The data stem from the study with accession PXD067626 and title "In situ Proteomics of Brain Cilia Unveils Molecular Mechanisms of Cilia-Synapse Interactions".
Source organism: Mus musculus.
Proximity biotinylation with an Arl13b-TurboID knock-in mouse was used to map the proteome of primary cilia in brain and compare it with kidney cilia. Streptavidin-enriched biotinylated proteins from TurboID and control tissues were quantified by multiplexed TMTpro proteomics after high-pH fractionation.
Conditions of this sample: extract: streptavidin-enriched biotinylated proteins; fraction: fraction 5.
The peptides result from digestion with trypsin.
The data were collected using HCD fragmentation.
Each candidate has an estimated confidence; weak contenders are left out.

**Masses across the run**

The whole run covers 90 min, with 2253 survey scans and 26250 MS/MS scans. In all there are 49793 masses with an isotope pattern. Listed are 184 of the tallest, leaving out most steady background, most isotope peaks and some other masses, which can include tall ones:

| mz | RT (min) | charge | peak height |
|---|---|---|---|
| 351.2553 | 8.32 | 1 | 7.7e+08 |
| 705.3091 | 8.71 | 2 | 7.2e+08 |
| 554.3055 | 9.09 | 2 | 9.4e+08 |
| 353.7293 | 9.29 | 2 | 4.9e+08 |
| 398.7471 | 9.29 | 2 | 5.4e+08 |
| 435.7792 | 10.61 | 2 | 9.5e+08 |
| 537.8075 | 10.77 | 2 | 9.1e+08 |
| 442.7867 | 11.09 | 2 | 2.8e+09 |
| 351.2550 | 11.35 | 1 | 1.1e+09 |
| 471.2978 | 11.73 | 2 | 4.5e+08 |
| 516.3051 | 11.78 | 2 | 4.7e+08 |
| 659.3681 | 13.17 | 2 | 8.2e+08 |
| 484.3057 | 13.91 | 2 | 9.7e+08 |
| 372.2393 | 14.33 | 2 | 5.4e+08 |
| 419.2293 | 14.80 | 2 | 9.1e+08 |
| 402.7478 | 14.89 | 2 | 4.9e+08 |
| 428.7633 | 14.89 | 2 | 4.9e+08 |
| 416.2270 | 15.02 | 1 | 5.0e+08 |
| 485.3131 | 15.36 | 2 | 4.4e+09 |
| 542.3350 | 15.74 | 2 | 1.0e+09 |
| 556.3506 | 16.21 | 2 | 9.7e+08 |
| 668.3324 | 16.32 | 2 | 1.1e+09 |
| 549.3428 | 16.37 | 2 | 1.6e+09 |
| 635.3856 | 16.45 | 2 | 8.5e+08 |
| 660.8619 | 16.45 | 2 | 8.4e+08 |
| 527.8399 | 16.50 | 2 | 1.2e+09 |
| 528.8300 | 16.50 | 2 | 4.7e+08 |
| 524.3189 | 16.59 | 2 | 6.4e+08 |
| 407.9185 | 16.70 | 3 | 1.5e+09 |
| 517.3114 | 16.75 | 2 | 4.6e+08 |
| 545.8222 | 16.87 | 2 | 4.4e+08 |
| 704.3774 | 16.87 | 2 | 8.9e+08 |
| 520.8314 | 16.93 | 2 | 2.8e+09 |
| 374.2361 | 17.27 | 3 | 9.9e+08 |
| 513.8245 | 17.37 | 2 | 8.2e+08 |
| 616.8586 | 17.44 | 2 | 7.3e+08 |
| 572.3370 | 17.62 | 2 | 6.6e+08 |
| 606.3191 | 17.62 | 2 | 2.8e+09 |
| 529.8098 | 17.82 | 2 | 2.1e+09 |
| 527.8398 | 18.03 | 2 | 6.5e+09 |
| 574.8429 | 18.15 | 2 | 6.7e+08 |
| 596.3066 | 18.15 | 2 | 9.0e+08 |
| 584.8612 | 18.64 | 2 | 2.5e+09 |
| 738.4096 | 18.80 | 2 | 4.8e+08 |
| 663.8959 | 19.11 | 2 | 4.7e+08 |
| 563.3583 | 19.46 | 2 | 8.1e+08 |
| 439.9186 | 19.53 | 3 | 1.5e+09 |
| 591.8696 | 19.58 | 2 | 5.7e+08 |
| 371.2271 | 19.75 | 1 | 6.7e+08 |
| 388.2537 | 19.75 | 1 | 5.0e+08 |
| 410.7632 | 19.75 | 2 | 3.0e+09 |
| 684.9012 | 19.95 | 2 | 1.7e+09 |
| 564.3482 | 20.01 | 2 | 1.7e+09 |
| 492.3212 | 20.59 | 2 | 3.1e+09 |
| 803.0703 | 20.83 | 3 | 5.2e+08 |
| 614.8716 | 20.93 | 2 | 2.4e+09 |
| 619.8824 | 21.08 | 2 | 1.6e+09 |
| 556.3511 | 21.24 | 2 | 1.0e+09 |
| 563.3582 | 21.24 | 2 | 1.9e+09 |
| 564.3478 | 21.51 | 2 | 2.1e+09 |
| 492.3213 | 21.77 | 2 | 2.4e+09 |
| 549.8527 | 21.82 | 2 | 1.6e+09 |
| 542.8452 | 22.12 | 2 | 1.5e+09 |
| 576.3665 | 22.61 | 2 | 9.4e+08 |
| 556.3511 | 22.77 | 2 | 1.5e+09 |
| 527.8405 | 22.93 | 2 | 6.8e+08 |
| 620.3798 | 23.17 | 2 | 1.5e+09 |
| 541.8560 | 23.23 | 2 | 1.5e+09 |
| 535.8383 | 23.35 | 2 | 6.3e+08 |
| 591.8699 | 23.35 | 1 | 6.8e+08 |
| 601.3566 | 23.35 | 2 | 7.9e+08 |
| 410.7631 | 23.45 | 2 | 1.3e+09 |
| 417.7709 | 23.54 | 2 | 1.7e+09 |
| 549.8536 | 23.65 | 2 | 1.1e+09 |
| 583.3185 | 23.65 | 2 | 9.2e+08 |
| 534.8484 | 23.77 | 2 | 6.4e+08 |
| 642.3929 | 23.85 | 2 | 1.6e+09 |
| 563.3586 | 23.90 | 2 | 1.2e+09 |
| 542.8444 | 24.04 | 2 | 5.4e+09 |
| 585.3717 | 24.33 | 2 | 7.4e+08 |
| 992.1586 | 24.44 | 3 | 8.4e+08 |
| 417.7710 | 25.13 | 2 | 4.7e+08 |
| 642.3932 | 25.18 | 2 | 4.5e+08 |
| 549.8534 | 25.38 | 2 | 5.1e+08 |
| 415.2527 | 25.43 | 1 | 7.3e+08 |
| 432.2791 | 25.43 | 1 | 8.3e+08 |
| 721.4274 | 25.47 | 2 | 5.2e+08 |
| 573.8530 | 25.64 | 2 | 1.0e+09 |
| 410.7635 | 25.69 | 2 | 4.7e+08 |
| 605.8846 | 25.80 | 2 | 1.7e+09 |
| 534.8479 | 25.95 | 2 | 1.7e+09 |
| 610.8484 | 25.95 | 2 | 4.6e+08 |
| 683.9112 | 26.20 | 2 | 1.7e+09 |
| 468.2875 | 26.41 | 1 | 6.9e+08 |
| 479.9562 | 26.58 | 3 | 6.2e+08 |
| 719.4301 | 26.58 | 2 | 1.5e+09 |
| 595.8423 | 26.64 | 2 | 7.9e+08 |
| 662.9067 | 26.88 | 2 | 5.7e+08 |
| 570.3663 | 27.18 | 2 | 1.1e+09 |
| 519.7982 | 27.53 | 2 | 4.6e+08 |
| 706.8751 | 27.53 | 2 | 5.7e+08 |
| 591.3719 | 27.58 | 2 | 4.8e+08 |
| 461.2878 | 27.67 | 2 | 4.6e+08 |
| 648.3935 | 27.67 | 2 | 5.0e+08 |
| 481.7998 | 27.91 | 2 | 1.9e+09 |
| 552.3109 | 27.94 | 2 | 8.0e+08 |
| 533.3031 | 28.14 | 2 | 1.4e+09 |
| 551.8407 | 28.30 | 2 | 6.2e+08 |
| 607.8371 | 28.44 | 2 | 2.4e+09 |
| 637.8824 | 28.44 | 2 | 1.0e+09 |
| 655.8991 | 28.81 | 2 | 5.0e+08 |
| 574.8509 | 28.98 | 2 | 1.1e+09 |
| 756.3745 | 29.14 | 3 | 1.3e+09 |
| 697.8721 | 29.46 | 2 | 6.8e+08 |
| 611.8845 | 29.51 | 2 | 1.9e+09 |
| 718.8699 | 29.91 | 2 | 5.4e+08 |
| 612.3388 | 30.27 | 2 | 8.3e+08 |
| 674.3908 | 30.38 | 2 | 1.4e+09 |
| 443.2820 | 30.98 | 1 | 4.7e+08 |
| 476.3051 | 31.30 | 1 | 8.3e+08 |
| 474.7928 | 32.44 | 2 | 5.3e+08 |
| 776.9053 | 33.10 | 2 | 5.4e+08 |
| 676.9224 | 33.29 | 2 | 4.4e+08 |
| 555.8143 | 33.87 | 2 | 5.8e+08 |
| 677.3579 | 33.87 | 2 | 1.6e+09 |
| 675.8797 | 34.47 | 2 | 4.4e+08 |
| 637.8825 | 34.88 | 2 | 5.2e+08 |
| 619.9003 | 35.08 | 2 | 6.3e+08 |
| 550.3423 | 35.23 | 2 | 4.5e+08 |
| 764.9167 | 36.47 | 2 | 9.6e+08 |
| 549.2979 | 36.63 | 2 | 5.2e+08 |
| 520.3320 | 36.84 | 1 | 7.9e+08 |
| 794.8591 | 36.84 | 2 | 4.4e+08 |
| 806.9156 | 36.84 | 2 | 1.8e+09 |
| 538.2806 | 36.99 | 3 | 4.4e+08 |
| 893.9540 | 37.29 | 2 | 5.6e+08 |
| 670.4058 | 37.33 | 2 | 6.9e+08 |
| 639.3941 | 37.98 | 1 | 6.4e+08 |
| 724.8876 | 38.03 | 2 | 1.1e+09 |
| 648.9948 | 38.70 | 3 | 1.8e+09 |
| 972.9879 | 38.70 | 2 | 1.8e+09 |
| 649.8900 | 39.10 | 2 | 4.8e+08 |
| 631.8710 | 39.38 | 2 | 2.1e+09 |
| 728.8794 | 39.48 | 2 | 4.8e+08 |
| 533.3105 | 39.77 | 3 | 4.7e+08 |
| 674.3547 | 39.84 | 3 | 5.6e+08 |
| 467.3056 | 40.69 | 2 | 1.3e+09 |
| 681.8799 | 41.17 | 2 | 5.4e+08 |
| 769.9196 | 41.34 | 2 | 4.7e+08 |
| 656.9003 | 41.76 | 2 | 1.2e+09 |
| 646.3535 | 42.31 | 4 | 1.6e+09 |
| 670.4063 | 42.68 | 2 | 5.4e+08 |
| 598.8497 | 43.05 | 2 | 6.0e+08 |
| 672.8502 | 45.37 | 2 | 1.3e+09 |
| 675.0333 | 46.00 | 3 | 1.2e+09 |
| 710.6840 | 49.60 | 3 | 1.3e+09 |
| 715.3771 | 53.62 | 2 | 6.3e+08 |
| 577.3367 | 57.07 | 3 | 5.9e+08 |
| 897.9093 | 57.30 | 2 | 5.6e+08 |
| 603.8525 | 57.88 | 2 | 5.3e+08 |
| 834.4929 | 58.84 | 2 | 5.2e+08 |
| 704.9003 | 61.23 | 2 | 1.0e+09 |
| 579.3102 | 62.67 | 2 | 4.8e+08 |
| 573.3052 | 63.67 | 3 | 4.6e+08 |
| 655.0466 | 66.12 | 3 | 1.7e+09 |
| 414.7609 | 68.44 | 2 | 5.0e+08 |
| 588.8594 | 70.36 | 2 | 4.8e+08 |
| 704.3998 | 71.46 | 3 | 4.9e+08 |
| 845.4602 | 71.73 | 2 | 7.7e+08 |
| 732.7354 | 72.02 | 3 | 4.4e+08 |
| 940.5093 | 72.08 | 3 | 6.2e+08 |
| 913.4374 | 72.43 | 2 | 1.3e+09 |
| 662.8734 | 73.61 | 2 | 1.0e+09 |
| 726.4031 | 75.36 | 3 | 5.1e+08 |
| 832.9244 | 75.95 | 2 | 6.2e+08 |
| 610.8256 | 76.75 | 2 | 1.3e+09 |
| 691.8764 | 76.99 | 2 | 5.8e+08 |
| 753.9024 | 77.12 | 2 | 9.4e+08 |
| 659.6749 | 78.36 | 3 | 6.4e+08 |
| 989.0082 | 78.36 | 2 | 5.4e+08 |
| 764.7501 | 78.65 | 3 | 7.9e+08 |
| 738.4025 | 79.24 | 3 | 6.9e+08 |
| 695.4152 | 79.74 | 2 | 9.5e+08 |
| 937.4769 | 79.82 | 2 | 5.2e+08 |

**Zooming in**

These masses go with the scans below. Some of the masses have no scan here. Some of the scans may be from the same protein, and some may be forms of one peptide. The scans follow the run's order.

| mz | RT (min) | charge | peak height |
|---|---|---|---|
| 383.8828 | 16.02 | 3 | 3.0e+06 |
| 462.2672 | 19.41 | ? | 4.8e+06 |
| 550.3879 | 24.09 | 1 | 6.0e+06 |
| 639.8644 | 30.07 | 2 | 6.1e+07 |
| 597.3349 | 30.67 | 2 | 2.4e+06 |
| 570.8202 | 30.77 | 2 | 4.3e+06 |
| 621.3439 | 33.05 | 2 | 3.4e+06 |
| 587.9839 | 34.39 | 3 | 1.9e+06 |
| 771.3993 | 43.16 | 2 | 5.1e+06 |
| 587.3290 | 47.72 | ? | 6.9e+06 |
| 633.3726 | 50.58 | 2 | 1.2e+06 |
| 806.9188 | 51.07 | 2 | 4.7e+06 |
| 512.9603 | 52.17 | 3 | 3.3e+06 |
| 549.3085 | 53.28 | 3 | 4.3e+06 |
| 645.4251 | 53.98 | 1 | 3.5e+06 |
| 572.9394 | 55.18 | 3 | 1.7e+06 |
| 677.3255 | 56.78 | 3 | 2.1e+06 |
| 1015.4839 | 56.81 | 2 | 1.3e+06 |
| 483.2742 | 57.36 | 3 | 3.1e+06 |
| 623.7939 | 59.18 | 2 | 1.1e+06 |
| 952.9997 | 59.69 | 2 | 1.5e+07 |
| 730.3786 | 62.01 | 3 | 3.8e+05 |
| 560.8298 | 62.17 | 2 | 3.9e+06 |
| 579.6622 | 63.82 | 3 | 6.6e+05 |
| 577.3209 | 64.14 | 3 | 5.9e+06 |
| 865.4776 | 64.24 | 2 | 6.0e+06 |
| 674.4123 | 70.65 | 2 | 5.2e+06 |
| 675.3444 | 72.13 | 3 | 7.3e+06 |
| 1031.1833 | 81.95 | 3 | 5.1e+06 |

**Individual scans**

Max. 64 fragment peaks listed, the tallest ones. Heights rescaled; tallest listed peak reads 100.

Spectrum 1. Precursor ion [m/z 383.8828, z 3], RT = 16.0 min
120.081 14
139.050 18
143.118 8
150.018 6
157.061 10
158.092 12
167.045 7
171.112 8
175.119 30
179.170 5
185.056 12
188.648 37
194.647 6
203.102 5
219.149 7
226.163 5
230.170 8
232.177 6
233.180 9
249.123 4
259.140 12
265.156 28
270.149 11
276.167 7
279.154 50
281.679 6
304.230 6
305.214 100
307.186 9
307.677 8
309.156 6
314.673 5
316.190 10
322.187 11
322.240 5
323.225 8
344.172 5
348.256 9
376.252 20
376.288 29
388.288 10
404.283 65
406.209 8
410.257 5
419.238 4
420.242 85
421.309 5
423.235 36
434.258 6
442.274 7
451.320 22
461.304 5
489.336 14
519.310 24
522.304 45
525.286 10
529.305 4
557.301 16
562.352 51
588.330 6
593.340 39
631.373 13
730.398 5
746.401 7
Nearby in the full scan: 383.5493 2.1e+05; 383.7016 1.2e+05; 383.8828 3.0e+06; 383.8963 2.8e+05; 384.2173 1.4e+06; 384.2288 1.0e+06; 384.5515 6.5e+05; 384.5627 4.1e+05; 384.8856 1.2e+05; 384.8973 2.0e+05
Interpretation: (tmtpro)-DHAVFTR, probability 0.99
Ion assignments: y1 at 175.12, y2 at 276.17, y3 at 423.24, y4 at 522.30, y5 at 593.34, y6 at 730.40, b1 at 420.24, b2 at 557.30, b2 2+ at 279.15, b3 2+ at 314.67, y1-NH3 at 158.09, y2-NH3 at 259.14, y3-NH3 at 406.21, b2-H2O 2+ at 270.15, a2 at 529.31, F immonium at 120.08, tag ion at 305.21

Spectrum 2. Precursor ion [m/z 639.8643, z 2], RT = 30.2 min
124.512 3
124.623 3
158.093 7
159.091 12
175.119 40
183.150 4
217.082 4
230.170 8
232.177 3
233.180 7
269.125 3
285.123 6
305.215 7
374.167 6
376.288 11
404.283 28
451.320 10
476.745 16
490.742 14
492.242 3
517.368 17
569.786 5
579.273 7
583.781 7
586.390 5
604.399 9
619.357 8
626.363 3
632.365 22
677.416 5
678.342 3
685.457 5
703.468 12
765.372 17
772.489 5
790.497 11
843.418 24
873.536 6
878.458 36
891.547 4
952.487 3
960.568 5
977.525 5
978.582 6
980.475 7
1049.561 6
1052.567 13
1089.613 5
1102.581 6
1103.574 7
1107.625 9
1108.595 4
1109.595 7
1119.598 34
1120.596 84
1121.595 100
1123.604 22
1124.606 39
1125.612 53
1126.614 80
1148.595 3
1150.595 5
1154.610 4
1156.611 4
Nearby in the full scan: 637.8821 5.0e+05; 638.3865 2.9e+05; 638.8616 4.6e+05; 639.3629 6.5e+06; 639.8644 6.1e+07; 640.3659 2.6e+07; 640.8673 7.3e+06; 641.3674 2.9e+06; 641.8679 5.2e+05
Interpretation: no confident match

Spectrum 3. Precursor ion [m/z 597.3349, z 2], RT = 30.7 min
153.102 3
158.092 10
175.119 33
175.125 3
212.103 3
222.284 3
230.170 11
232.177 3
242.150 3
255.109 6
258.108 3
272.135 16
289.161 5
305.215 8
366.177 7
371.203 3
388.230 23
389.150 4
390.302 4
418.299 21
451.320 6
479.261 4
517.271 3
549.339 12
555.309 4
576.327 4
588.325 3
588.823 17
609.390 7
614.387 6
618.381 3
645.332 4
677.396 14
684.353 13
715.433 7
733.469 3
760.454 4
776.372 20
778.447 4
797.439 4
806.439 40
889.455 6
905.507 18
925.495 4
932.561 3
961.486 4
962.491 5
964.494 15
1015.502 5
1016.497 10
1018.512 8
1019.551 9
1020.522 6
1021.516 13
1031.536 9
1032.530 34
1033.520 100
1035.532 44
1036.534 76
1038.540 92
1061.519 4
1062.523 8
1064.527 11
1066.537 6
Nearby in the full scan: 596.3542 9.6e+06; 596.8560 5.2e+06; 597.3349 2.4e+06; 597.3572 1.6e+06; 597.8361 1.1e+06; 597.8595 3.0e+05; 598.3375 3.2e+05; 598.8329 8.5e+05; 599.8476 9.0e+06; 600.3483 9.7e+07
Interpretation: (tmtpro)-LMQEVNR, probability 0.99
Ion assignments: y1 at 175.12, y2 at 289.16, y3 at 388.23, y4 at 517.27, y5 at 645.33, y6 at 776.37, b1 at 418.30, b2 at 549.34, b3 at 677.40, b4 at 806.44, b5 at 905.51, b6 at 1019.55, y1-NH3 at 158.09, y2-NH3 at 272.14, y3-NH3 at 371.20, a1 at 390.30, a4 at 778.45, precursor-H2O 2+ at 588.33, precursor-NH3 2+ at 588.82, int. MQE at 389.15, tag ion at 305.22

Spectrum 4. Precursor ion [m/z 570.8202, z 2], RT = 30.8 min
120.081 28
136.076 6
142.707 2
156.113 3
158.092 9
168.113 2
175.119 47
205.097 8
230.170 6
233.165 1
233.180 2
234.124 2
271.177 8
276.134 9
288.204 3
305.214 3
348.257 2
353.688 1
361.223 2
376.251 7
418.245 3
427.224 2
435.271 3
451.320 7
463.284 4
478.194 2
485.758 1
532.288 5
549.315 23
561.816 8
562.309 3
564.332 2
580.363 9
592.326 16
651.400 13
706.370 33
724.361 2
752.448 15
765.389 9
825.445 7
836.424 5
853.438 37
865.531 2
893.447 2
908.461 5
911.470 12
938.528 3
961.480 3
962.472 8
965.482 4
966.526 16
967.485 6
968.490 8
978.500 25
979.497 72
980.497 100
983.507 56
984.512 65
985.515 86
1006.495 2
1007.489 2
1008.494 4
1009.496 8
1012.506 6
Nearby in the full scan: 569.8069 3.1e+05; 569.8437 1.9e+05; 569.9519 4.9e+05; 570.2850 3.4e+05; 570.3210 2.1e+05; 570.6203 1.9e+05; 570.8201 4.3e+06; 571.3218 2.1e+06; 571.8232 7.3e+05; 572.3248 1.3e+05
Interpretation: (tmtpro)-ASENFLR, probability 0.99
Ion assignments: y1 at 175.12, y2 at 288.20, y3 at 435.27, y4 at 549.32, y6 at 765.39, b1 at 376.25, b2 at 463.28, b3 at 592.33, b4 at 706.37, b5 at 853.44, b6 at 966.53, y1-NH3 at 158.09, y2-NH3 at 271.18, y3-NH3 at 418.25, y4-NH3 at 532.29, a1 at 348.26, a3 at 564.33, a5 at 825.45, a6 at 938.53, precursor-H2O 2+ at 561.82, precursor-NH3 2+ at 562.31, int. SENF at 478.19, F immonium at 120.08, tag ion at 305.21

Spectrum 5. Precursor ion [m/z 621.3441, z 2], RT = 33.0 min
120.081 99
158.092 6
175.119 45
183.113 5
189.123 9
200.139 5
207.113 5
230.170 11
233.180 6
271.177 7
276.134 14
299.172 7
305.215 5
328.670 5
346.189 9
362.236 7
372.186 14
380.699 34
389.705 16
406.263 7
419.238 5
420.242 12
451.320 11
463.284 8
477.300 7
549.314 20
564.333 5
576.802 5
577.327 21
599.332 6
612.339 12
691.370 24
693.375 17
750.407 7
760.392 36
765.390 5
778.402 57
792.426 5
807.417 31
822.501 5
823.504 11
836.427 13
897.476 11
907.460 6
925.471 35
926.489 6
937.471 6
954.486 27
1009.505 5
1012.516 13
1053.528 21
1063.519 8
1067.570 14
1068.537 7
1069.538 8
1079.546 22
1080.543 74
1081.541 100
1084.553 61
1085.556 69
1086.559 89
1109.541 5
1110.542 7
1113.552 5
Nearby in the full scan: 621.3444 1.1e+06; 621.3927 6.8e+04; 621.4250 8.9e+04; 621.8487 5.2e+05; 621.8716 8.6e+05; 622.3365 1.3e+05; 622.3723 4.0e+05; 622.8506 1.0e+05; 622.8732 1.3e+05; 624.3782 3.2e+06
Relative to scan 4, the neutral mass is about 101.05 Da heavier. Recurring here: scan 4's y1, y4 and y6. Moved by the same mass: scan 4's b1 to 477.30 (b2 here), b2 to 564.33 (b3 here), b3 to 693.38 (b4 here), b4 to 807.42 (b5 here), b5 to 954.49 (b6 here).
Interpretation: (tmtpro)-TASENFLR, probability 0.99
Ion assignments: y1 at 175.12, y4 at 549.31, y6 at 765.39, y7 at 836.43, b1 at 406.26, b2 at 477.30, b3 at 564.33, b4 at 693.38, b5 at 807.42, b6 at 954.49, b7 at 1067.57, y1-NH3 at 158.09, y2-NH3 at 271.18, a6 at 926.49, precursor-H2O 2+ at 612.34, F immonium at 120.08, tag ion at 305.22

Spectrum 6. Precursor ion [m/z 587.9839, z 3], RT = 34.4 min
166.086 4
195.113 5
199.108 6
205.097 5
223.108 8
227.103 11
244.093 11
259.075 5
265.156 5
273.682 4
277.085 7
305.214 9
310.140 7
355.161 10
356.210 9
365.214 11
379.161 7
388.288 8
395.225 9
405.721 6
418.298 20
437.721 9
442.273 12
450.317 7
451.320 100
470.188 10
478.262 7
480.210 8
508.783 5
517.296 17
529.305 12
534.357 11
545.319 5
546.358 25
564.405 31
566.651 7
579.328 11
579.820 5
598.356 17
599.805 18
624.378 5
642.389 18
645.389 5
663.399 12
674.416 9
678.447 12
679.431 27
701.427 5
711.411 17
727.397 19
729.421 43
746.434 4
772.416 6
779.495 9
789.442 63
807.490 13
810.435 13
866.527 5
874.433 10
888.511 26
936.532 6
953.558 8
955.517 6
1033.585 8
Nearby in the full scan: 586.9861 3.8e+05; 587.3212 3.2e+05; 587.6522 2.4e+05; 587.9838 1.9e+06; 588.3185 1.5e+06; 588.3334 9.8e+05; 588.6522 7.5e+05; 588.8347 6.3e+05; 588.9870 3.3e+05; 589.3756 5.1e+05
Interpretation: (tmtpro)-LQQDVM(ox)EM(ox)K(tmtpro), probability 0.99
Ion assignments: y1 at 451.32, y2 at 598.36, y3 at 727.40, y4 at 874.43, y4 2+ at 437.72, b1 at 418.30, b2 at 546.36, b3 at 674.42, b4 at 789.44, b5 at 888.51, y2-CH4SO at 534.36, y3-CH4SO at 663.40, y4-CH4SO at 810.44, y4-CH4SO 2+ at 405.72, b4-NH3 at 772.42, precursor-CH4SO 3+ at 566.65, tag ion at 305.21

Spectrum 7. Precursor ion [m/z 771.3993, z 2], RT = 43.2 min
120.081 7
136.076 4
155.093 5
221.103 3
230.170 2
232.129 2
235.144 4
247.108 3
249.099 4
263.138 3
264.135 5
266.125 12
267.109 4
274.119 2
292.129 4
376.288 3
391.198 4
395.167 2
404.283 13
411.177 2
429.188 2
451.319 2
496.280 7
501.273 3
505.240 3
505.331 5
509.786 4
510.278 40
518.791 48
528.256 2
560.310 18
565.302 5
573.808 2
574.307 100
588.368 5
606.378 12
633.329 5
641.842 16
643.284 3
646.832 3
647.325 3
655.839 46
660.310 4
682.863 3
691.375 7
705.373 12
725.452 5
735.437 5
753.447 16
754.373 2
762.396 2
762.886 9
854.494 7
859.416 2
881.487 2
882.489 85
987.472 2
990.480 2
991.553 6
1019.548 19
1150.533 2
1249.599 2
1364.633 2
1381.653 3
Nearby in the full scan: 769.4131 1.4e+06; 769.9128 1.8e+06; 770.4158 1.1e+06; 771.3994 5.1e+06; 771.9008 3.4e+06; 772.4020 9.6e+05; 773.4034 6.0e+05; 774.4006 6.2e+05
Interpretation: (tmtpro)-VTTFEHQYVN, probability 0.99
Ion assignments: y2 at 232.13, y5 at 660.31, b1 at 404.28, b2 at 505.33, b3 at 606.38, b4 at 753.45, b5 at 882.49, b6 at 1019.55, b6 2+ at 510.28, b7 2+ at 574.31, b8 2+ at 655.84, b9 2+ at 705.37, y4-H2O at 505.24, y5-NH3 at 643.28, b3-H2O at 588.37, b4-H2O at 735.44, b6-H2O 2+ at 501.27, b7-H2O 2+ at 565.30, b8-H2O 2+ at 646.83, b8-NH3 2+ at 647.33, a1 at 376.29, a4 at 725.45, a5 at 854.49, a6 at 991.55, precursor-H2O 2+ at 762.40, precursor-NH3 2+ at 762.89, int. YV-CO at 235.14, int. EH-H2O at 249.10, int. YV at 263.14, int. QY-CO at 264.14, int. HQ at 266.13, int. EH at 267.11, int. QY at 292.13, int. QYV at 391.20, int. EHQ at 395.17, int. HQY at 429.19, int. HQYV at 528.26, F immonium at 120.08, Y immonium at 136.08

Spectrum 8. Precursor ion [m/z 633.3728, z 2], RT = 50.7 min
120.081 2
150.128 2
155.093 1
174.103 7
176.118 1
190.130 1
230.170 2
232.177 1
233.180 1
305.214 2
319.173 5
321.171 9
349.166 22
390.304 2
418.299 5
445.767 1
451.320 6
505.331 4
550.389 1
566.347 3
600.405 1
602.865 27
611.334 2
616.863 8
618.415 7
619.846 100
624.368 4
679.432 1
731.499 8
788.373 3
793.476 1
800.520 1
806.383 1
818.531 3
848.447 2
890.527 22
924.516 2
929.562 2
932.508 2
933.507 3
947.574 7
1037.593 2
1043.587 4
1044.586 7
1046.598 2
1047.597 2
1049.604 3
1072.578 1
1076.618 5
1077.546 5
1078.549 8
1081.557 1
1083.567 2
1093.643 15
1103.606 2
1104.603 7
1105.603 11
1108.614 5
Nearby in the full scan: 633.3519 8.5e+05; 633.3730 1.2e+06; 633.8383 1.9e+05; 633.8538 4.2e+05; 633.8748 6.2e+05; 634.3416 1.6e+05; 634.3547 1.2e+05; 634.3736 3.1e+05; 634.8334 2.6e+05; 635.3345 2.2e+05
Interpretation: (tmtpro)-ISILSERSG, probability 0.80
Ion assignments: y3 at 319.17, y8 at 848.45, b1 at 418.30, b2 at 505.33, b3 at 618.42, b4 at 731.50, b5 at 818.53, b6 at 947.57, b3-H2O at 600.41, b5-H2O at 800.52, b6-H2O at 929.56, a1 at 390.30, precursor-H2O 2+ at 624.37, tag ion at 305.21

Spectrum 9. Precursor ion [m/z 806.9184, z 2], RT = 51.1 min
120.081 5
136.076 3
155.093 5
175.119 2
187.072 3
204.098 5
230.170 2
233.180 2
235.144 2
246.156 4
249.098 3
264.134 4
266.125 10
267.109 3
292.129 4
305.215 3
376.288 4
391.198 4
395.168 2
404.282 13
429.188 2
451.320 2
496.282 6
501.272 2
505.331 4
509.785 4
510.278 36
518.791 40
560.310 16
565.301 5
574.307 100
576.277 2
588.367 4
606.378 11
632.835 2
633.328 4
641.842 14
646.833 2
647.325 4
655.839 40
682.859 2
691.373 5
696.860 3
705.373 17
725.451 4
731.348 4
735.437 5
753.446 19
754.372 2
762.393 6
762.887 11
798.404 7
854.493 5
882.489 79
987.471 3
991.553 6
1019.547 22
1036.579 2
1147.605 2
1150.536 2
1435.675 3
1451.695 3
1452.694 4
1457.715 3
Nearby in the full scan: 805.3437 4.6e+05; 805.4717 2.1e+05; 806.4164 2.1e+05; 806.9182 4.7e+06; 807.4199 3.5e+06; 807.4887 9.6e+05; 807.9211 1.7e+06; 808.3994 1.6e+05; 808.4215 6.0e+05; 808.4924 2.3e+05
Relative to scan 7, the neutral mass is about 71.04 Da heavier. Shared peaks include that scan's b3, b4, b5, b6, b6 2+, b7 2+, b8 2+ and b9 2+. Moved by the same mass: scan 7's y5 to 731.35 (y6 here).
Interpretation: (tmtpro)-VTTFEHQYVNA, probability 0.99
Ion assignments: y2 at 204.10, y6 at 731.35, b1 at 404.28, b2 at 505.33, b3 at 606.38, b4 at 753.45, b5 at 882.49, b6 at 1019.55, b6 2+ at 510.28, b7 at 1147.61, b7 2+ at 574.31, b8 2+ at 655.84, b9 2+ at 705.37, b10 2+ at 762.39, y2-NH3 at 187.07, b3-H2O at 588.37, b4-H2O at 735.44, b6-H2O 2+ at 501.27, b7-H2O 2+ at 565.30, b8-H2O 2+ at 646.83, b8-NH3 2+ at 647.33, b9-NH3 2+ at 696.86, a1 at 376.29, a4 at 725.45, a5 at 854.49, a6 at 991.55, precursor-NH3 2+ at 798.40, int. EH-H2O at 249.10, int. QY-CO at 264.13, int. HQ at 266.13, int. EH at 267.11, int. QY at 292.13, int. QYV at 391.20, int. EHQ at 395.17, int. HQY at 429.19, F immonium at 120.08, Y immonium at 136.08, tag ion at 305.22

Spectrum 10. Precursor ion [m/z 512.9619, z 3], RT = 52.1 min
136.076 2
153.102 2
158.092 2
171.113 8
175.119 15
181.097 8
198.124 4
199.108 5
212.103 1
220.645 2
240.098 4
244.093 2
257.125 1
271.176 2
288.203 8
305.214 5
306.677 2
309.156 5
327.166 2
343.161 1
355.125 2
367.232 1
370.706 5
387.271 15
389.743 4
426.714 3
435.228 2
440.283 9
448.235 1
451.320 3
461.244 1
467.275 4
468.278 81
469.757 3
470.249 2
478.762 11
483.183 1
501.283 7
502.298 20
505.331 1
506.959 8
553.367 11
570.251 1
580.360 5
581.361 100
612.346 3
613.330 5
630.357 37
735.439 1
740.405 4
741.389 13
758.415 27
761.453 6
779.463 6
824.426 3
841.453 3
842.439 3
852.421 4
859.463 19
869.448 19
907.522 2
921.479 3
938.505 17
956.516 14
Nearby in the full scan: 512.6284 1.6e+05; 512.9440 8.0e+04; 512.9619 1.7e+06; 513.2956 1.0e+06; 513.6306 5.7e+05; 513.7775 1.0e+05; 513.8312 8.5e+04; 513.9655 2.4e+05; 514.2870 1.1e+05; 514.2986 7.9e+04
Interpretation: (tmtpro)-YLPTQQDVLR, probability 0.75; (tmtpro)-YIPTQQDVLR, probability 0.25
I/L variants: identical fragment masses.
Ion assignments under the best match: y1 at 175.12, y2 at 288.20, y3 at 387.27, y4 at 502.30, y5 at 630.36, y6 at 758.42, y7 at 859.46, y8 at 956.52, y8 2+ at 478.76, b1 at 468.28, b2 at 581.36, b4 at 779.46, b5 at 907.52, y1-NH3 at 158.09, y2-NH3 at 271.18, y5-H2O at 612.35, y5-NH3 at 613.33, y5-H2O 2+ at 306.68, y6-H2O at 740.41, y6-NH3 at 741.39, y6-H2O 2+ at 370.71, y7-H2O at 841.45, y7-NH3 at 842.44, y8-H2O at 938.51, y8-H2O 2+ at 469.76, y8-NH3 2+ at 470.25, b4-H2O at 761.45, a1 at 440.28, a2 at 553.37, precursor-H2O 3+ at 506.96, int. PT-CO at 171.11, int. PT-H2O at 181.10, int. PT at 199.11, int. QD at 244.09, int. QQ at 257.13, int. PTQ-H2O at 309.16, int. PTQ at 327.17, int. QDV at 343.16, int. PTQQD at 570.25, Y immonium at 136.08, tag ion at 305.21

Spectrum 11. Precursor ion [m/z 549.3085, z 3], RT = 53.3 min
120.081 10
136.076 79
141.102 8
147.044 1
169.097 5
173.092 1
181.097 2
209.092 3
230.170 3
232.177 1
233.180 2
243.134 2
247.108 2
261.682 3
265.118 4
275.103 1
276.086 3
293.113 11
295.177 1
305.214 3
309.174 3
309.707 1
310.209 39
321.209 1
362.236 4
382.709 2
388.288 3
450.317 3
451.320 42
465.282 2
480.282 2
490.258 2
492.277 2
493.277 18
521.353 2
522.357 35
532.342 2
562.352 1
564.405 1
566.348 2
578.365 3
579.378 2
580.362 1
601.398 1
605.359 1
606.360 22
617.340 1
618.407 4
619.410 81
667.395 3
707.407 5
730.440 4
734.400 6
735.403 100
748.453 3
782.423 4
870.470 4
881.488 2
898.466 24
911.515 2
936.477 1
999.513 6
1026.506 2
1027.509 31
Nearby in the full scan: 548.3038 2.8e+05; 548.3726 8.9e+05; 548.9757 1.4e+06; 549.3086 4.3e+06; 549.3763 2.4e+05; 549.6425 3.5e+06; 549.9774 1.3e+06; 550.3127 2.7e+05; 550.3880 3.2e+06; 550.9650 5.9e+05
Interpretation: (tmtpro)-GMLEYEPAK(tmtpro), probability 0.99
Ion assignments: y1 at 451.32, y2 at 522.36, y2 2+ at 261.68, y3 at 619.41, y3 2+ at 310.21, y4 at 748.45, y5 at 911.52, b1 at 362.24, b2 at 493.28, b3 at 606.36, b4 at 735.40, b5 at 898.47, b6 at 1027.51, y3-H2O at 601.40, y4-H2O at 730.44, a2 at 465.28, a3 at 578.37, a4 at 707.41, a5 at 870.47, a6 at 999.51, int. PA-CO at 141.10, int. PA at 169.10, int. LE at 243.13, int. EY-CO at 265.12, int. EY-H2O at 275.10, int. EY at 293.11, Y immonium at 136.08, tag ion at 305.21

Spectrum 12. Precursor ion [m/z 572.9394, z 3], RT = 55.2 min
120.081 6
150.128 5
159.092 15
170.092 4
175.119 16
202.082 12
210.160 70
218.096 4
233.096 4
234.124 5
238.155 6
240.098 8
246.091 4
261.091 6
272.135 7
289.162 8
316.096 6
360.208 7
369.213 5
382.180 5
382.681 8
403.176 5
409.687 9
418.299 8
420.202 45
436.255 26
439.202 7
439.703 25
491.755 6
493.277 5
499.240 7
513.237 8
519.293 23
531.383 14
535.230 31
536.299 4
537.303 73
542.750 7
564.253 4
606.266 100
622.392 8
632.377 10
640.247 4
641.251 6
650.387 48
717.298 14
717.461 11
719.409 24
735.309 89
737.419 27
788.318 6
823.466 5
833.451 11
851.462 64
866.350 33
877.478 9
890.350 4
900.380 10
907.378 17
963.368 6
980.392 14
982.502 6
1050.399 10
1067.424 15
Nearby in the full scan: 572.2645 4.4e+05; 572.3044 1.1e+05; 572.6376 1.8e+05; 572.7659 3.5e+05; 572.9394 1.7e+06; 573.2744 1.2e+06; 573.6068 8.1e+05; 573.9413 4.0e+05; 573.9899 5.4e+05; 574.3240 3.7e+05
Interpretation: (tmtpro)-MTISNMEADMNR, probability 0.99
Ion assignments: y1 at 175.12, y2 at 289.16, y3 at 420.20, y4 at 535.23, y5 at 606.27, y6 at 735.31, y7 at 866.35, y8 at 980.39, y9 at 1067.42, b1 at 436.26, b2 at 537.30, b3 at 650.39, b4 at 737.42, b5 at 851.46, b6 at 982.50, y2-NH3 at 272.14, y3-NH3 at 403.18, y6-H2O at 717.30, y8-NH3 at 963.37, y9-NH3 at 1050.40, b2-H2O at 519.29, b3-H2O at 632.38, b4-H2O at 719.41, b5-H2O at 833.45, a3 at 622.39, a5 at 823.47, int. SN at 202.08, int. NM-CO at 218.10, int. ME-CO at 233.10, int. NM at 246.09, int. ME at 261.09

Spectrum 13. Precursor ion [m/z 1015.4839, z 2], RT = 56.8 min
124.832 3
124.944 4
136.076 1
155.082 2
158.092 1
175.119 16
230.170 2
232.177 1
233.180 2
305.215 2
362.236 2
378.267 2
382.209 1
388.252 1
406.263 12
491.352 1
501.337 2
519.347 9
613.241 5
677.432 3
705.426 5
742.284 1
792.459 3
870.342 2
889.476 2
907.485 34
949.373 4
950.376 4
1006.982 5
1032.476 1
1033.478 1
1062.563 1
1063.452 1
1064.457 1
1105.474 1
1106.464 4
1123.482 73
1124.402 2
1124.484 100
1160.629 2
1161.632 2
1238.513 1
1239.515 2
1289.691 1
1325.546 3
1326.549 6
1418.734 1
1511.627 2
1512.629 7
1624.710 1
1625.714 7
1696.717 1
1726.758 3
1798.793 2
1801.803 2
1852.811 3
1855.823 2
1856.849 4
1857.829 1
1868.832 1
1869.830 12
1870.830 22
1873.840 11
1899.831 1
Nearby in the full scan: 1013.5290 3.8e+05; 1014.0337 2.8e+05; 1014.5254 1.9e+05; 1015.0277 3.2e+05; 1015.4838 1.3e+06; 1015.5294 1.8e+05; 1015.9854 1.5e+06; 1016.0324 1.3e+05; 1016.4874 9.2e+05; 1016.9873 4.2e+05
Interpretation: (tmtpro)-TLWSDPGVQEC(cam)YDR, probability 0.99
Ion assignments: y1 at 175.12, y4 at 613.24, y5 at 742.28, y6 at 870.34, y9 at 1123.48, y10 at 1238.51, y11 at 1325.55, y12 at 1511.63, y13 at 1624.71, b1 at 406.26, b2 at 519.35, b3 at 705.43, b4 at 792.46, b5 at 907.49, b8 at 1160.63, y1-NH3 at 158.09, y9-H2O at 1105.47, y9-NH3 at 1106.46, b2-H2O at 501.34, b5-H2O at 889.48, a1 at 378.27, a2 at 491.35, a3 at 677.43, precursor-NH3 2+ at 1006.98, int. PG at 155.08, int. PGVQ at 382.21, Y immonium at 136.08, tag ion at 305.22, y9 13C at 1124.48, b8 13C at 1161.63, y10 13C at 1239.52

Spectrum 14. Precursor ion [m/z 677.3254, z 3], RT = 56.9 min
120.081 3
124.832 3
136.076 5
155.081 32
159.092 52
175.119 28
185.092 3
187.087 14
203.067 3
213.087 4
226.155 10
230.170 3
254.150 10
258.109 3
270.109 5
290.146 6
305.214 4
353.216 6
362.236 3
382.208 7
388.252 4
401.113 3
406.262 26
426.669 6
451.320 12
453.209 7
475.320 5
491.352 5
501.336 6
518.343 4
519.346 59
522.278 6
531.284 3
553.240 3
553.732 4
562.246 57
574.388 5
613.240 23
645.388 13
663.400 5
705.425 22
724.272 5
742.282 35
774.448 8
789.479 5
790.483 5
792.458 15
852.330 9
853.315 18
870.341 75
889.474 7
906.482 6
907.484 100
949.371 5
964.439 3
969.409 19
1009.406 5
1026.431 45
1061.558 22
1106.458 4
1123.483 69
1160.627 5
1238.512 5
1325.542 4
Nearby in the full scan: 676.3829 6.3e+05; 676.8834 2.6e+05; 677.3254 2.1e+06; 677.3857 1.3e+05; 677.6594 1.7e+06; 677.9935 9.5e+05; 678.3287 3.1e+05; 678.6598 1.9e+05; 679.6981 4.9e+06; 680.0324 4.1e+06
The same neutral mass as scan 13, at another charge and at about the same time. The peaks in common include scan 13's b8, y1, y4, y5, y6, y9, y10 and y11.
Interpretation: (tmtpro)-TLWSDPGVQEC(cam)YDR, probability 0.99
Ion assignments: y1 at 175.12, y2 at 290.15, y3 at 453.21, y4 at 613.24, y5 at 742.28, y6 at 870.34, y7 at 969.41, y8 at 1026.43, y9 at 1123.48, y9 2+ at 562.25, y10 at 1238.51, y11 at 1325.54, b1 at 406.26, b2 at 519.35, b3 at 705.43, b4 at 792.46, b5 at 907.48, b7 at 1061.56, b8 at 1160.63, y5-H2O at 724.27, y6-H2O at 852.33, y6-NH3 at 853.32, y6-H2O 2+ at 426.67, y8-NH3 at 1009.41, y9-NH3 at 1106.46, y9-H2O 2+ at 553.24, y9-NH3 2+ at 553.73, b2-H2O at 501.34, b4-H2O at 774.45, b5-H2O at 889.47, a2 at 491.35, int. PG at 155.08, int. DP-CO at 185.09, int. SD at 203.07, int. DP at 213.09, int. PGV at 254.15, int. QE at 258.11, int. DPG at 270.11, int. PGVQ at 382.21, Y immonium at 136.08, W immonium at 159.09, tag ion at 305.21

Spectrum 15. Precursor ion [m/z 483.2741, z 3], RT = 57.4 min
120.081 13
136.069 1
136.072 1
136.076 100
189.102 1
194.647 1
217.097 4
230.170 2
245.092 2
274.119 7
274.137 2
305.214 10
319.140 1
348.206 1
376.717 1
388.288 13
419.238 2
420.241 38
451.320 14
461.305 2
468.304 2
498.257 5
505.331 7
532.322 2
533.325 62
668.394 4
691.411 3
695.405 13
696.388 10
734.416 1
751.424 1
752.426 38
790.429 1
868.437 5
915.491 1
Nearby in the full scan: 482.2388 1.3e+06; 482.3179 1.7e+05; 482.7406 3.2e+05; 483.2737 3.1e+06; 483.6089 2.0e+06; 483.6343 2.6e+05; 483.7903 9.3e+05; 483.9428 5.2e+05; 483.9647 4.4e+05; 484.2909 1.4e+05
Interpretation: (tmtpro)-DLYGD(-h2o)FK(tmtpro), probability 0.50
Ion assignments: y1 at 451.32, y3 at 695.41, y3 2+ at 348.21, y4 at 752.43, y4 2+ at 376.72, y5 at 915.49, b1 at 420.24, b2 at 533.33, b3 at 696.39, y4-H2O at 734.42, a2 at 505.33, a3 at 668.39, int. D(-h2o)F-CO at 217.10, int. D(-h2o)F at 245.09, F immonium at 120.08, Y immonium at 136.08, tag ion at 305.21

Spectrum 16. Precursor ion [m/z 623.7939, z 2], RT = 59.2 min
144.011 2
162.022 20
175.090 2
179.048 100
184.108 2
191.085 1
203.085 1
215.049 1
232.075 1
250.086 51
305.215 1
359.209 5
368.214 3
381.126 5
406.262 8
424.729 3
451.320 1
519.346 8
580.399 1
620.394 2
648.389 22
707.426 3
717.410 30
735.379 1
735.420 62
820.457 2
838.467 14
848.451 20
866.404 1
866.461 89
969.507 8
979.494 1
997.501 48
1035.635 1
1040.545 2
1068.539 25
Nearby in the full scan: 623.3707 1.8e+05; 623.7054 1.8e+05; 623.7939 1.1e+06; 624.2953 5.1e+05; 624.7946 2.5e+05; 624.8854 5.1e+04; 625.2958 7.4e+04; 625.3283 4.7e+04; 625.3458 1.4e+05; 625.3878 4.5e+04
Interpretation: (tmtpro)-TLESMMAC(cam), probability 0.99
Ion assignments: y1 at 179.05, y2 at 250.09, y3 at 381.13, b1 at 406.26, b2 at 519.35, b3 at 648.39, b4 at 735.42, b5 at 866.46, b6 at 997.50, b7 at 1068.54, y2-H2O at 232.08, b4-H2O at 717.41, b5-H2O at 848.45, b6-H2O at 979.49, a3 at 620.39, a4 at 707.43, a5 at 838.47, a6 at 969.51, a7 at 1040.55, int. MA-CO at 175.09, int. MA at 203.09, tag ion at 305.22

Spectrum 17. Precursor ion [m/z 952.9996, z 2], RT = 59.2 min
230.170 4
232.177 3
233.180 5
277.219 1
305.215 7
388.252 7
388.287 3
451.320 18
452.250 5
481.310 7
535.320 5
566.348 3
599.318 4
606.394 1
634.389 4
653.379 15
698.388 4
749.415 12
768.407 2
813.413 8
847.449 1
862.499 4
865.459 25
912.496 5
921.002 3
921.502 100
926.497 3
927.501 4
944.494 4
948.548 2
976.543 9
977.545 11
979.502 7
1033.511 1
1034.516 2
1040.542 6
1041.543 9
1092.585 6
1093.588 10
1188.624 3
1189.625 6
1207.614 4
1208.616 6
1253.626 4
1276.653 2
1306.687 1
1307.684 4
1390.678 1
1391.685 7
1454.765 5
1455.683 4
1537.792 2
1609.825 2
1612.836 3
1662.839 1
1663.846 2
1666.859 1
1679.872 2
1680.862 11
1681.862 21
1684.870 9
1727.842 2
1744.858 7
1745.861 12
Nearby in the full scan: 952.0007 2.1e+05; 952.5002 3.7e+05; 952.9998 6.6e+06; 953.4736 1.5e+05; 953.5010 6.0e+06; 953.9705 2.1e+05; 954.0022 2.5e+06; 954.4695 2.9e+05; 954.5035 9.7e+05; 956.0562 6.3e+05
Interpretation: (tmtpro)-M(ox)FVDLNPDSDK(tmtpro), probability 0.99
Ion assignments: y1 at 451.32, y2 at 566.35, y3 at 653.38, y4 at 768.41, y5 at 865.46, y6 at 979.50, y7 at 1092.59, y8 at 1207.61, y9 at 1306.69, b1 at 452.25, b2 at 599.32, b3 at 698.39, b4 at 813.41, b5 at 926.50, b6 at 1040.54, y5-H2O at 847.45, b2-CH4SO at 535.32, b3-CH4SO at 634.39, b4-CH4SO at 749.42, b5-CH4SO at 862.50, b6-CH4SO at 976.54, b8-CH4SO at 1188.62, b10-CH4SO at 1390.68, precursor-CH4SO 2+ at 921.00, precursor-NH3 2+ at 944.49, tag ion at 305.22

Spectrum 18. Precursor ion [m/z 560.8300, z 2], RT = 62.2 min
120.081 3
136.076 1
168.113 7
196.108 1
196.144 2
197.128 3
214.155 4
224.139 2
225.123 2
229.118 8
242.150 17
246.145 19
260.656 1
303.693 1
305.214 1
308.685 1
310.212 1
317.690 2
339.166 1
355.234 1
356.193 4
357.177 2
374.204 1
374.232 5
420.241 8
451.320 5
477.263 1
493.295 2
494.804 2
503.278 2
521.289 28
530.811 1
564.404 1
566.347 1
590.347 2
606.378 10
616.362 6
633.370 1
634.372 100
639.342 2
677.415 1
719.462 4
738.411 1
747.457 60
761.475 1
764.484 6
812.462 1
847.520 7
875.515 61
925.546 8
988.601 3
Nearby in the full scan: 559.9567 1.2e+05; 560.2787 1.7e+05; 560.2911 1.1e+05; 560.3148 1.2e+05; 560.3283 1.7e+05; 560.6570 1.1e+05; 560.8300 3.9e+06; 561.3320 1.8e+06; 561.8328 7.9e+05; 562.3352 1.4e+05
Interpretation: (tmtpro)-DTILQLN, probability 0.99
Ion assignments: y2 at 246.15, y3 at 374.20, b1 at 420.24, b2 at 521.29, b3 at 634.37, b4 at 747.46, b5 at 875.52, b6 at 988.60, y2-NH3 at 229.12, y3-H2O at 356.19, y3-NH3 at 357.18, b2-H2O at 503.28, b3-H2O at 616.36, a2 at 493.30, a3 at 606.38, a4 at 719.46, a5 at 847.52, int. LQ-CO at 214.16, int. LQ at 242.15, int. ILQ at 355.23, tag ion at 305.21

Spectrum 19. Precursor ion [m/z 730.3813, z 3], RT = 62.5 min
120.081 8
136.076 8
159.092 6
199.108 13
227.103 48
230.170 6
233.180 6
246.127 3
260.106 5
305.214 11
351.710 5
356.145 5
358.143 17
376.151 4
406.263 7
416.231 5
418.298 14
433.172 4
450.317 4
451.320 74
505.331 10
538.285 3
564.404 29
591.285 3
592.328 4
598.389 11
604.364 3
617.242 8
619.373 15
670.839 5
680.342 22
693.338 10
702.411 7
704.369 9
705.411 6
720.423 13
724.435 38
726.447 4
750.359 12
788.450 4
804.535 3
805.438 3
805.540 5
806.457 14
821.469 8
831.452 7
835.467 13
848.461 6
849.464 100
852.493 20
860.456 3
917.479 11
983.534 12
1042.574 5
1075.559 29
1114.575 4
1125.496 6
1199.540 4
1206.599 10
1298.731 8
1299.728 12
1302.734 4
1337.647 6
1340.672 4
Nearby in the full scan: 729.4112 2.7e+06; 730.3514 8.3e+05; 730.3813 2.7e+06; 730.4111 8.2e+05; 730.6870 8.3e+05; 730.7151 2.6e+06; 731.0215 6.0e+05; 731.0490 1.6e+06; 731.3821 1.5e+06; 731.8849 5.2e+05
Interpretation: (tmtpro)-TVNTEPEMMQC(cam)LK(tmtpro), probability 0.99
Ion assignments: y1 at 451.32, y2 at 564.40, y3 at 724.44, y4 at 852.49, y5 at 983.53, y6 at 1114.58, y8 at 1340.67, y8 2+ at 670.84, b1 at 406.26, b2 at 505.33, b3 at 619.37, b4 at 720.42, b5 at 849.46, b7 at 1075.56, b8 at 1206.60, b9 at 1337.65, y4-NH3 at 835.47, b4-H2O at 702.41, b5-H2O at 831.45, a5 at 821.47, int. EP-CO at 199.11, int. EP at 227.10, int. MQ at 260.11, int. EPE at 356.15, int. PEM at 358.14, int. PEMMQ at 617.24, tag ion at 305.21

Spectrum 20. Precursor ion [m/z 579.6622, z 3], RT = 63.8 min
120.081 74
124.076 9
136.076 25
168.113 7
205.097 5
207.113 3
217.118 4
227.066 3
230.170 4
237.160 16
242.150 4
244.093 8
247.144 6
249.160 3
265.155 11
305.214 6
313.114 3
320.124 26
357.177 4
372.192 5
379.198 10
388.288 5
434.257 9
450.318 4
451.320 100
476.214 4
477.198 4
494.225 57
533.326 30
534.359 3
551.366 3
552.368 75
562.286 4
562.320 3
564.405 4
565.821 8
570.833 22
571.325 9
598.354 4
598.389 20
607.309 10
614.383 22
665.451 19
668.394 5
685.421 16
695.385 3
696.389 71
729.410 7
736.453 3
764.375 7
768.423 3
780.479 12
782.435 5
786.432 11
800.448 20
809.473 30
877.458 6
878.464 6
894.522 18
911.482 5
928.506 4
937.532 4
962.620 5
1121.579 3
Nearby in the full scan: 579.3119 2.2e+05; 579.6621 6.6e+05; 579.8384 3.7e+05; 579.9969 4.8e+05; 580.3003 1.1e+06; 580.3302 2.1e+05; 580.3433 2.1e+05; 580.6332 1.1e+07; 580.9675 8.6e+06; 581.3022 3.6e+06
Interpretation: (tmtpro)-EVYLQDSFK(tmtpro), probability 0.99
Ion assignments: y1 at 451.32, y2 at 598.39, y3 at 685.42, y4 at 800.45, y5 at 928.51, b1 at 434.26, b2 at 533.33, b3 at 696.39, b4 at 809.47, b5 at 937.53, y4-H2O at 782.44, y5-NH3 at 911.48, b7-H2O at 1121.58, a3 at 668.39, int. LQ at 242.15, int. QD at 244.09, int. LQD at 357.18, F immonium at 120.08, Y immonium at 136.08, tag ion at 305.21

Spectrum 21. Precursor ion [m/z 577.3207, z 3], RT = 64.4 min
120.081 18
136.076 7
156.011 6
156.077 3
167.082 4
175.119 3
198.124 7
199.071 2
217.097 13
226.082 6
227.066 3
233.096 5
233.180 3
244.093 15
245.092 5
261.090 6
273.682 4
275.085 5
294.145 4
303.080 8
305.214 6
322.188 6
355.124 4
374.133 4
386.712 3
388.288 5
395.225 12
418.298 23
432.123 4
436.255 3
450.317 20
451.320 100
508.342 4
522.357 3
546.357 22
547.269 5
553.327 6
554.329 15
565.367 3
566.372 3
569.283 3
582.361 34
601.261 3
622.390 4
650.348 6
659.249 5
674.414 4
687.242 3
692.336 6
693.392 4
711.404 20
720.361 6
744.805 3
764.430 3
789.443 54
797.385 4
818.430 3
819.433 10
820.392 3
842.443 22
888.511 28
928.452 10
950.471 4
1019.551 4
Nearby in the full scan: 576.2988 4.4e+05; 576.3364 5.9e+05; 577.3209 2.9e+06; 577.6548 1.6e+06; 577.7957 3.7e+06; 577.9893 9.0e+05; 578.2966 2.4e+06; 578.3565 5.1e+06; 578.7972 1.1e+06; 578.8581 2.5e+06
Relative to scan 6, this peptide measures about 31.99 Da lighter. Recurring here: that scan's b1, b2, b3, b4, b5 and y1. Moved by the same mass: scan 6's y4 to 842.44.
Interpretation: (tmtpro)-LQQDVMEMK(tmtpro), probability 0.99
Ion assignments: y1 at 451.32, y2 at 582.36, y3 at 711.40, y4 at 842.44, b1 at 418.30, b2 at 546.36, b3 at 674.41, b4 at 789.44, b5 at 888.51, b6 at 1019.55, y3-H2O at 693.39, int. ME-CO at 233.10, int. QD at 244.09, int. ME at 261.09, tag ion at 305.21

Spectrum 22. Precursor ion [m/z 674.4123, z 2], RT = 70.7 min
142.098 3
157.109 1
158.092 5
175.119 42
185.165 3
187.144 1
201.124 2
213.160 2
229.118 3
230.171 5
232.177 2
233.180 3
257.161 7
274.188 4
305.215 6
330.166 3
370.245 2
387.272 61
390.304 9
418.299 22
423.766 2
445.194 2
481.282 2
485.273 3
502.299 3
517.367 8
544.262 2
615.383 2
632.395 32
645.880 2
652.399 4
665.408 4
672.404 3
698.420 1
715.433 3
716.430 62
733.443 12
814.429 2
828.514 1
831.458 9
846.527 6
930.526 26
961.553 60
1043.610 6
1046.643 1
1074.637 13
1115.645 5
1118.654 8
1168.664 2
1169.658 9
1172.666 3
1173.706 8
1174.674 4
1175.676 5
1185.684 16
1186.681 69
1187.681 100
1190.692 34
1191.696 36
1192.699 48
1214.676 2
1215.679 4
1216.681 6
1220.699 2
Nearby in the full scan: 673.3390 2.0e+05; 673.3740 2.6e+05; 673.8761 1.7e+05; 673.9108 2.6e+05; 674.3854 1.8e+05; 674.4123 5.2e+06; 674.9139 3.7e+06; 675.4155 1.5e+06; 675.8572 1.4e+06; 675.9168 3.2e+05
Interpretation: (tmtpro)-IVDTIDIVR, probability 0.99
Ion assignments: y1 at 175.12, y2 at 274.19, y3 at 387.27, y4 at 502.30, y5 at 615.38, y6 at 716.43, y7 at 831.46, y8 at 930.53, b1 at 418.30, b2 at 517.37, b3 at 632.40, b4 at 733.44, b5 at 846.53, b6 at 961.55, b7 at 1074.64, b8 at 1173.71, y1-H2O at 157.11, y1-NH3 at 158.09, y2-NH3 at 257.16, y3-NH3 at 370.25, y4-NH3 at 485.27, y6-H2O at 698.42, y7-NH3 at 814.43, b4-H2O at 715.43, b5-H2O at 828.51, a1 at 390.30, a7 at 1046.64, precursor-H2O 2+ at 665.41, int. IV-CO at 185.17, int. ID-CO at 201.12, int. IV at 213.16, int. ID at 229.12, int. DTI at 330.17, int. DTID at 445.19, tag ion at 305.22

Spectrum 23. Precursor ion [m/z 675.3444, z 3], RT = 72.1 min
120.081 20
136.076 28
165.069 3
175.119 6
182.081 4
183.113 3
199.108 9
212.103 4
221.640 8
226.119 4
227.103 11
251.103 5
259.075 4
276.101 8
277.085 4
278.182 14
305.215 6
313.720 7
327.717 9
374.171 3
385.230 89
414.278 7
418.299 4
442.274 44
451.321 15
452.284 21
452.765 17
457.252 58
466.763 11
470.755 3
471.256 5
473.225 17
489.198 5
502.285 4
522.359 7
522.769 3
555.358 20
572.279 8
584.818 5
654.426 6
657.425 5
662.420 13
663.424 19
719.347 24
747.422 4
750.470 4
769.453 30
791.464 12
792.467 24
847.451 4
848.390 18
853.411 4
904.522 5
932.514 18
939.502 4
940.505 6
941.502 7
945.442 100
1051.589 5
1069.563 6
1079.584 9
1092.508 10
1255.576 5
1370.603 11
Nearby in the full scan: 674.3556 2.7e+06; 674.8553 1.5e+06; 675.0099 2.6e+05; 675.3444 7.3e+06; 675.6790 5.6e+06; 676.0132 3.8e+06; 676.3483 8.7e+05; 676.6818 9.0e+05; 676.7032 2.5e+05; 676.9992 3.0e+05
Interpretation: (tmtpro)-HLVDYFPEFDGPQR, probability 0.99
Ion assignments: y1 at 175.12, y4 at 457.25, y5 at 572.28, y6 at 719.35, y7 at 848.39, y8 at 945.44, y8 2+ at 473.23, y9 at 1092.51, y10 at 1255.58, y11 at 1370.60, b1 at 442.27, b1 2+ at 221.64, b2 at 555.36, b2 2+ at 278.18, b3 at 654.43, b3 2+ at 327.72, b4 at 769.45, b4 2+ at 385.23, b5 at 932.51, b5 2+ at 466.76, b6 at 1079.58, a1 at 414.28, a5 at 904.52, a6 at 1051.59, int. PE-CO at 199.11, int. PQ at 226.12, int. PE at 227.10, int. FPE at 374.17, int. PEFD at 489.20, F immonium at 120.08, Y immonium at 136.08, tag ion at 305.22

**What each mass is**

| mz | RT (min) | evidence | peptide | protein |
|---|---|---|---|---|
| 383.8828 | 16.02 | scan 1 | (tmtpro)-DHAVFTR | Dnaja1 |
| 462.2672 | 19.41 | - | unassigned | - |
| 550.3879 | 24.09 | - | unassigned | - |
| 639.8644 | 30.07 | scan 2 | unassigned | - |
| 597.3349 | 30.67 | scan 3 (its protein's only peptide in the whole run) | (tmtpro)-LMQEVNR | Ccdc85b (rests on one peptide) |
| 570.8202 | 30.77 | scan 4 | (tmtpro)-ASENFLR | Gpm6a |
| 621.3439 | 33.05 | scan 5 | (tmtpro)-TASENFLR | Gpm6a |
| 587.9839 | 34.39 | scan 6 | (tmtpro)-LQQDVM(ox)EM(ox)K(tmtpro) | Kif21a |
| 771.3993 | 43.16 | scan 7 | (tmtpro)-VTTFEHQYVN | Gna11 |
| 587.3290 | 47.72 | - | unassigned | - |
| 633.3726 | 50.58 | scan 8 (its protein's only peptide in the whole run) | (tmtpro)-ISILSERSG (uncertain) | Egf, if the peptide is right (rests on one peptide) |
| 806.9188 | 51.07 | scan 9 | (tmtpro)-VTTFEHQYVNA | Gna11 |
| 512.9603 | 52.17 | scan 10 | (tmtpro)-YLPTQQDVLR (I or L uncertain) | Gna11 (or a close relative) |
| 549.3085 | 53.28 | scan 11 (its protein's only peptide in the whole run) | (tmtpro)-GMLEYEPAK(tmtpro) | Stk11 (rests on one peptide) |
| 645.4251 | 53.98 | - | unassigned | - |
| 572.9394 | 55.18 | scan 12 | (tmtpro)-MTISNMEADMNR | Kif21a |
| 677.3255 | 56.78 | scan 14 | (tmtpro)-TLWSDPGVQEC(cam)YDR | Gna11 |
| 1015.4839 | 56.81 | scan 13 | (tmtpro)-TLWSDPGVQEC(cam)YDR | Gna11 |
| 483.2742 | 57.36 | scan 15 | (tmtpro)-DLYGD(-h2o)FK(tmtpro) (only a guess) | Gpm6a, if the peptide is right |
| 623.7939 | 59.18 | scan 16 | (tmtpro)-TLESMMAC(cam) | Gna11 |
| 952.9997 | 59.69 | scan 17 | (tmtpro)-M(ox)FVDLNPDSDK(tmtpro) | Gna11 (or a close relative) |
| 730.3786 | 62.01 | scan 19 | (tmtpro)-TVNTEPEMMQC(cam)LK(tmtpro) | Kif21a |
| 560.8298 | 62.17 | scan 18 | (tmtpro)-DTILQLN | Gna11 (or a close relative) |
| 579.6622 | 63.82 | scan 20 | (tmtpro)-EVYLQDSFK(tmtpro) | Prkag1 |
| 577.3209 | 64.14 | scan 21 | (tmtpro)-LQQDVMEMK(tmtpro) | Kif21a |
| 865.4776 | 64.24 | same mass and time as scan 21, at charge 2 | (tmtpro)-LQQDVMEMK(tmtpro) | Kif21a |
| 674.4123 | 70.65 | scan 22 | (tmtpro)-IVDTIDIVR | Pitpnm1 |
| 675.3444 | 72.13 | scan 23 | (tmtpro)-HLVDYFPEFDGPQR | Gna11 |
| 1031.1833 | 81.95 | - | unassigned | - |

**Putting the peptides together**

- Scans 4 and 5: 2 peptides of Neuronal membrane glycoprotein M6-a (Gpm6a, P35802). These scans cover residues 193-200 of its 278 residues. Scan 15 may belong here too.
- Scans 6, 12, 19 and 21: 3 peptides of Kinesin-like protein KIF21A (Kif21a, Q9QXL2). These scans cover residues 194-206, 761-769 and 940-951 of its 1672 residues.
- Scans 7, 9, 10, 13, 14, 16, 17, 18 and 23: 8 peptides of Guanine nucleotide-binding protein subunit alpha-11 (Gna11, P21278). These scans cover residues 2-9, 121-131, 134-147, 172-181, 287-300, 312-322 and 346-352 of its 359 residues. 3 of the peptides could also come from a close relative.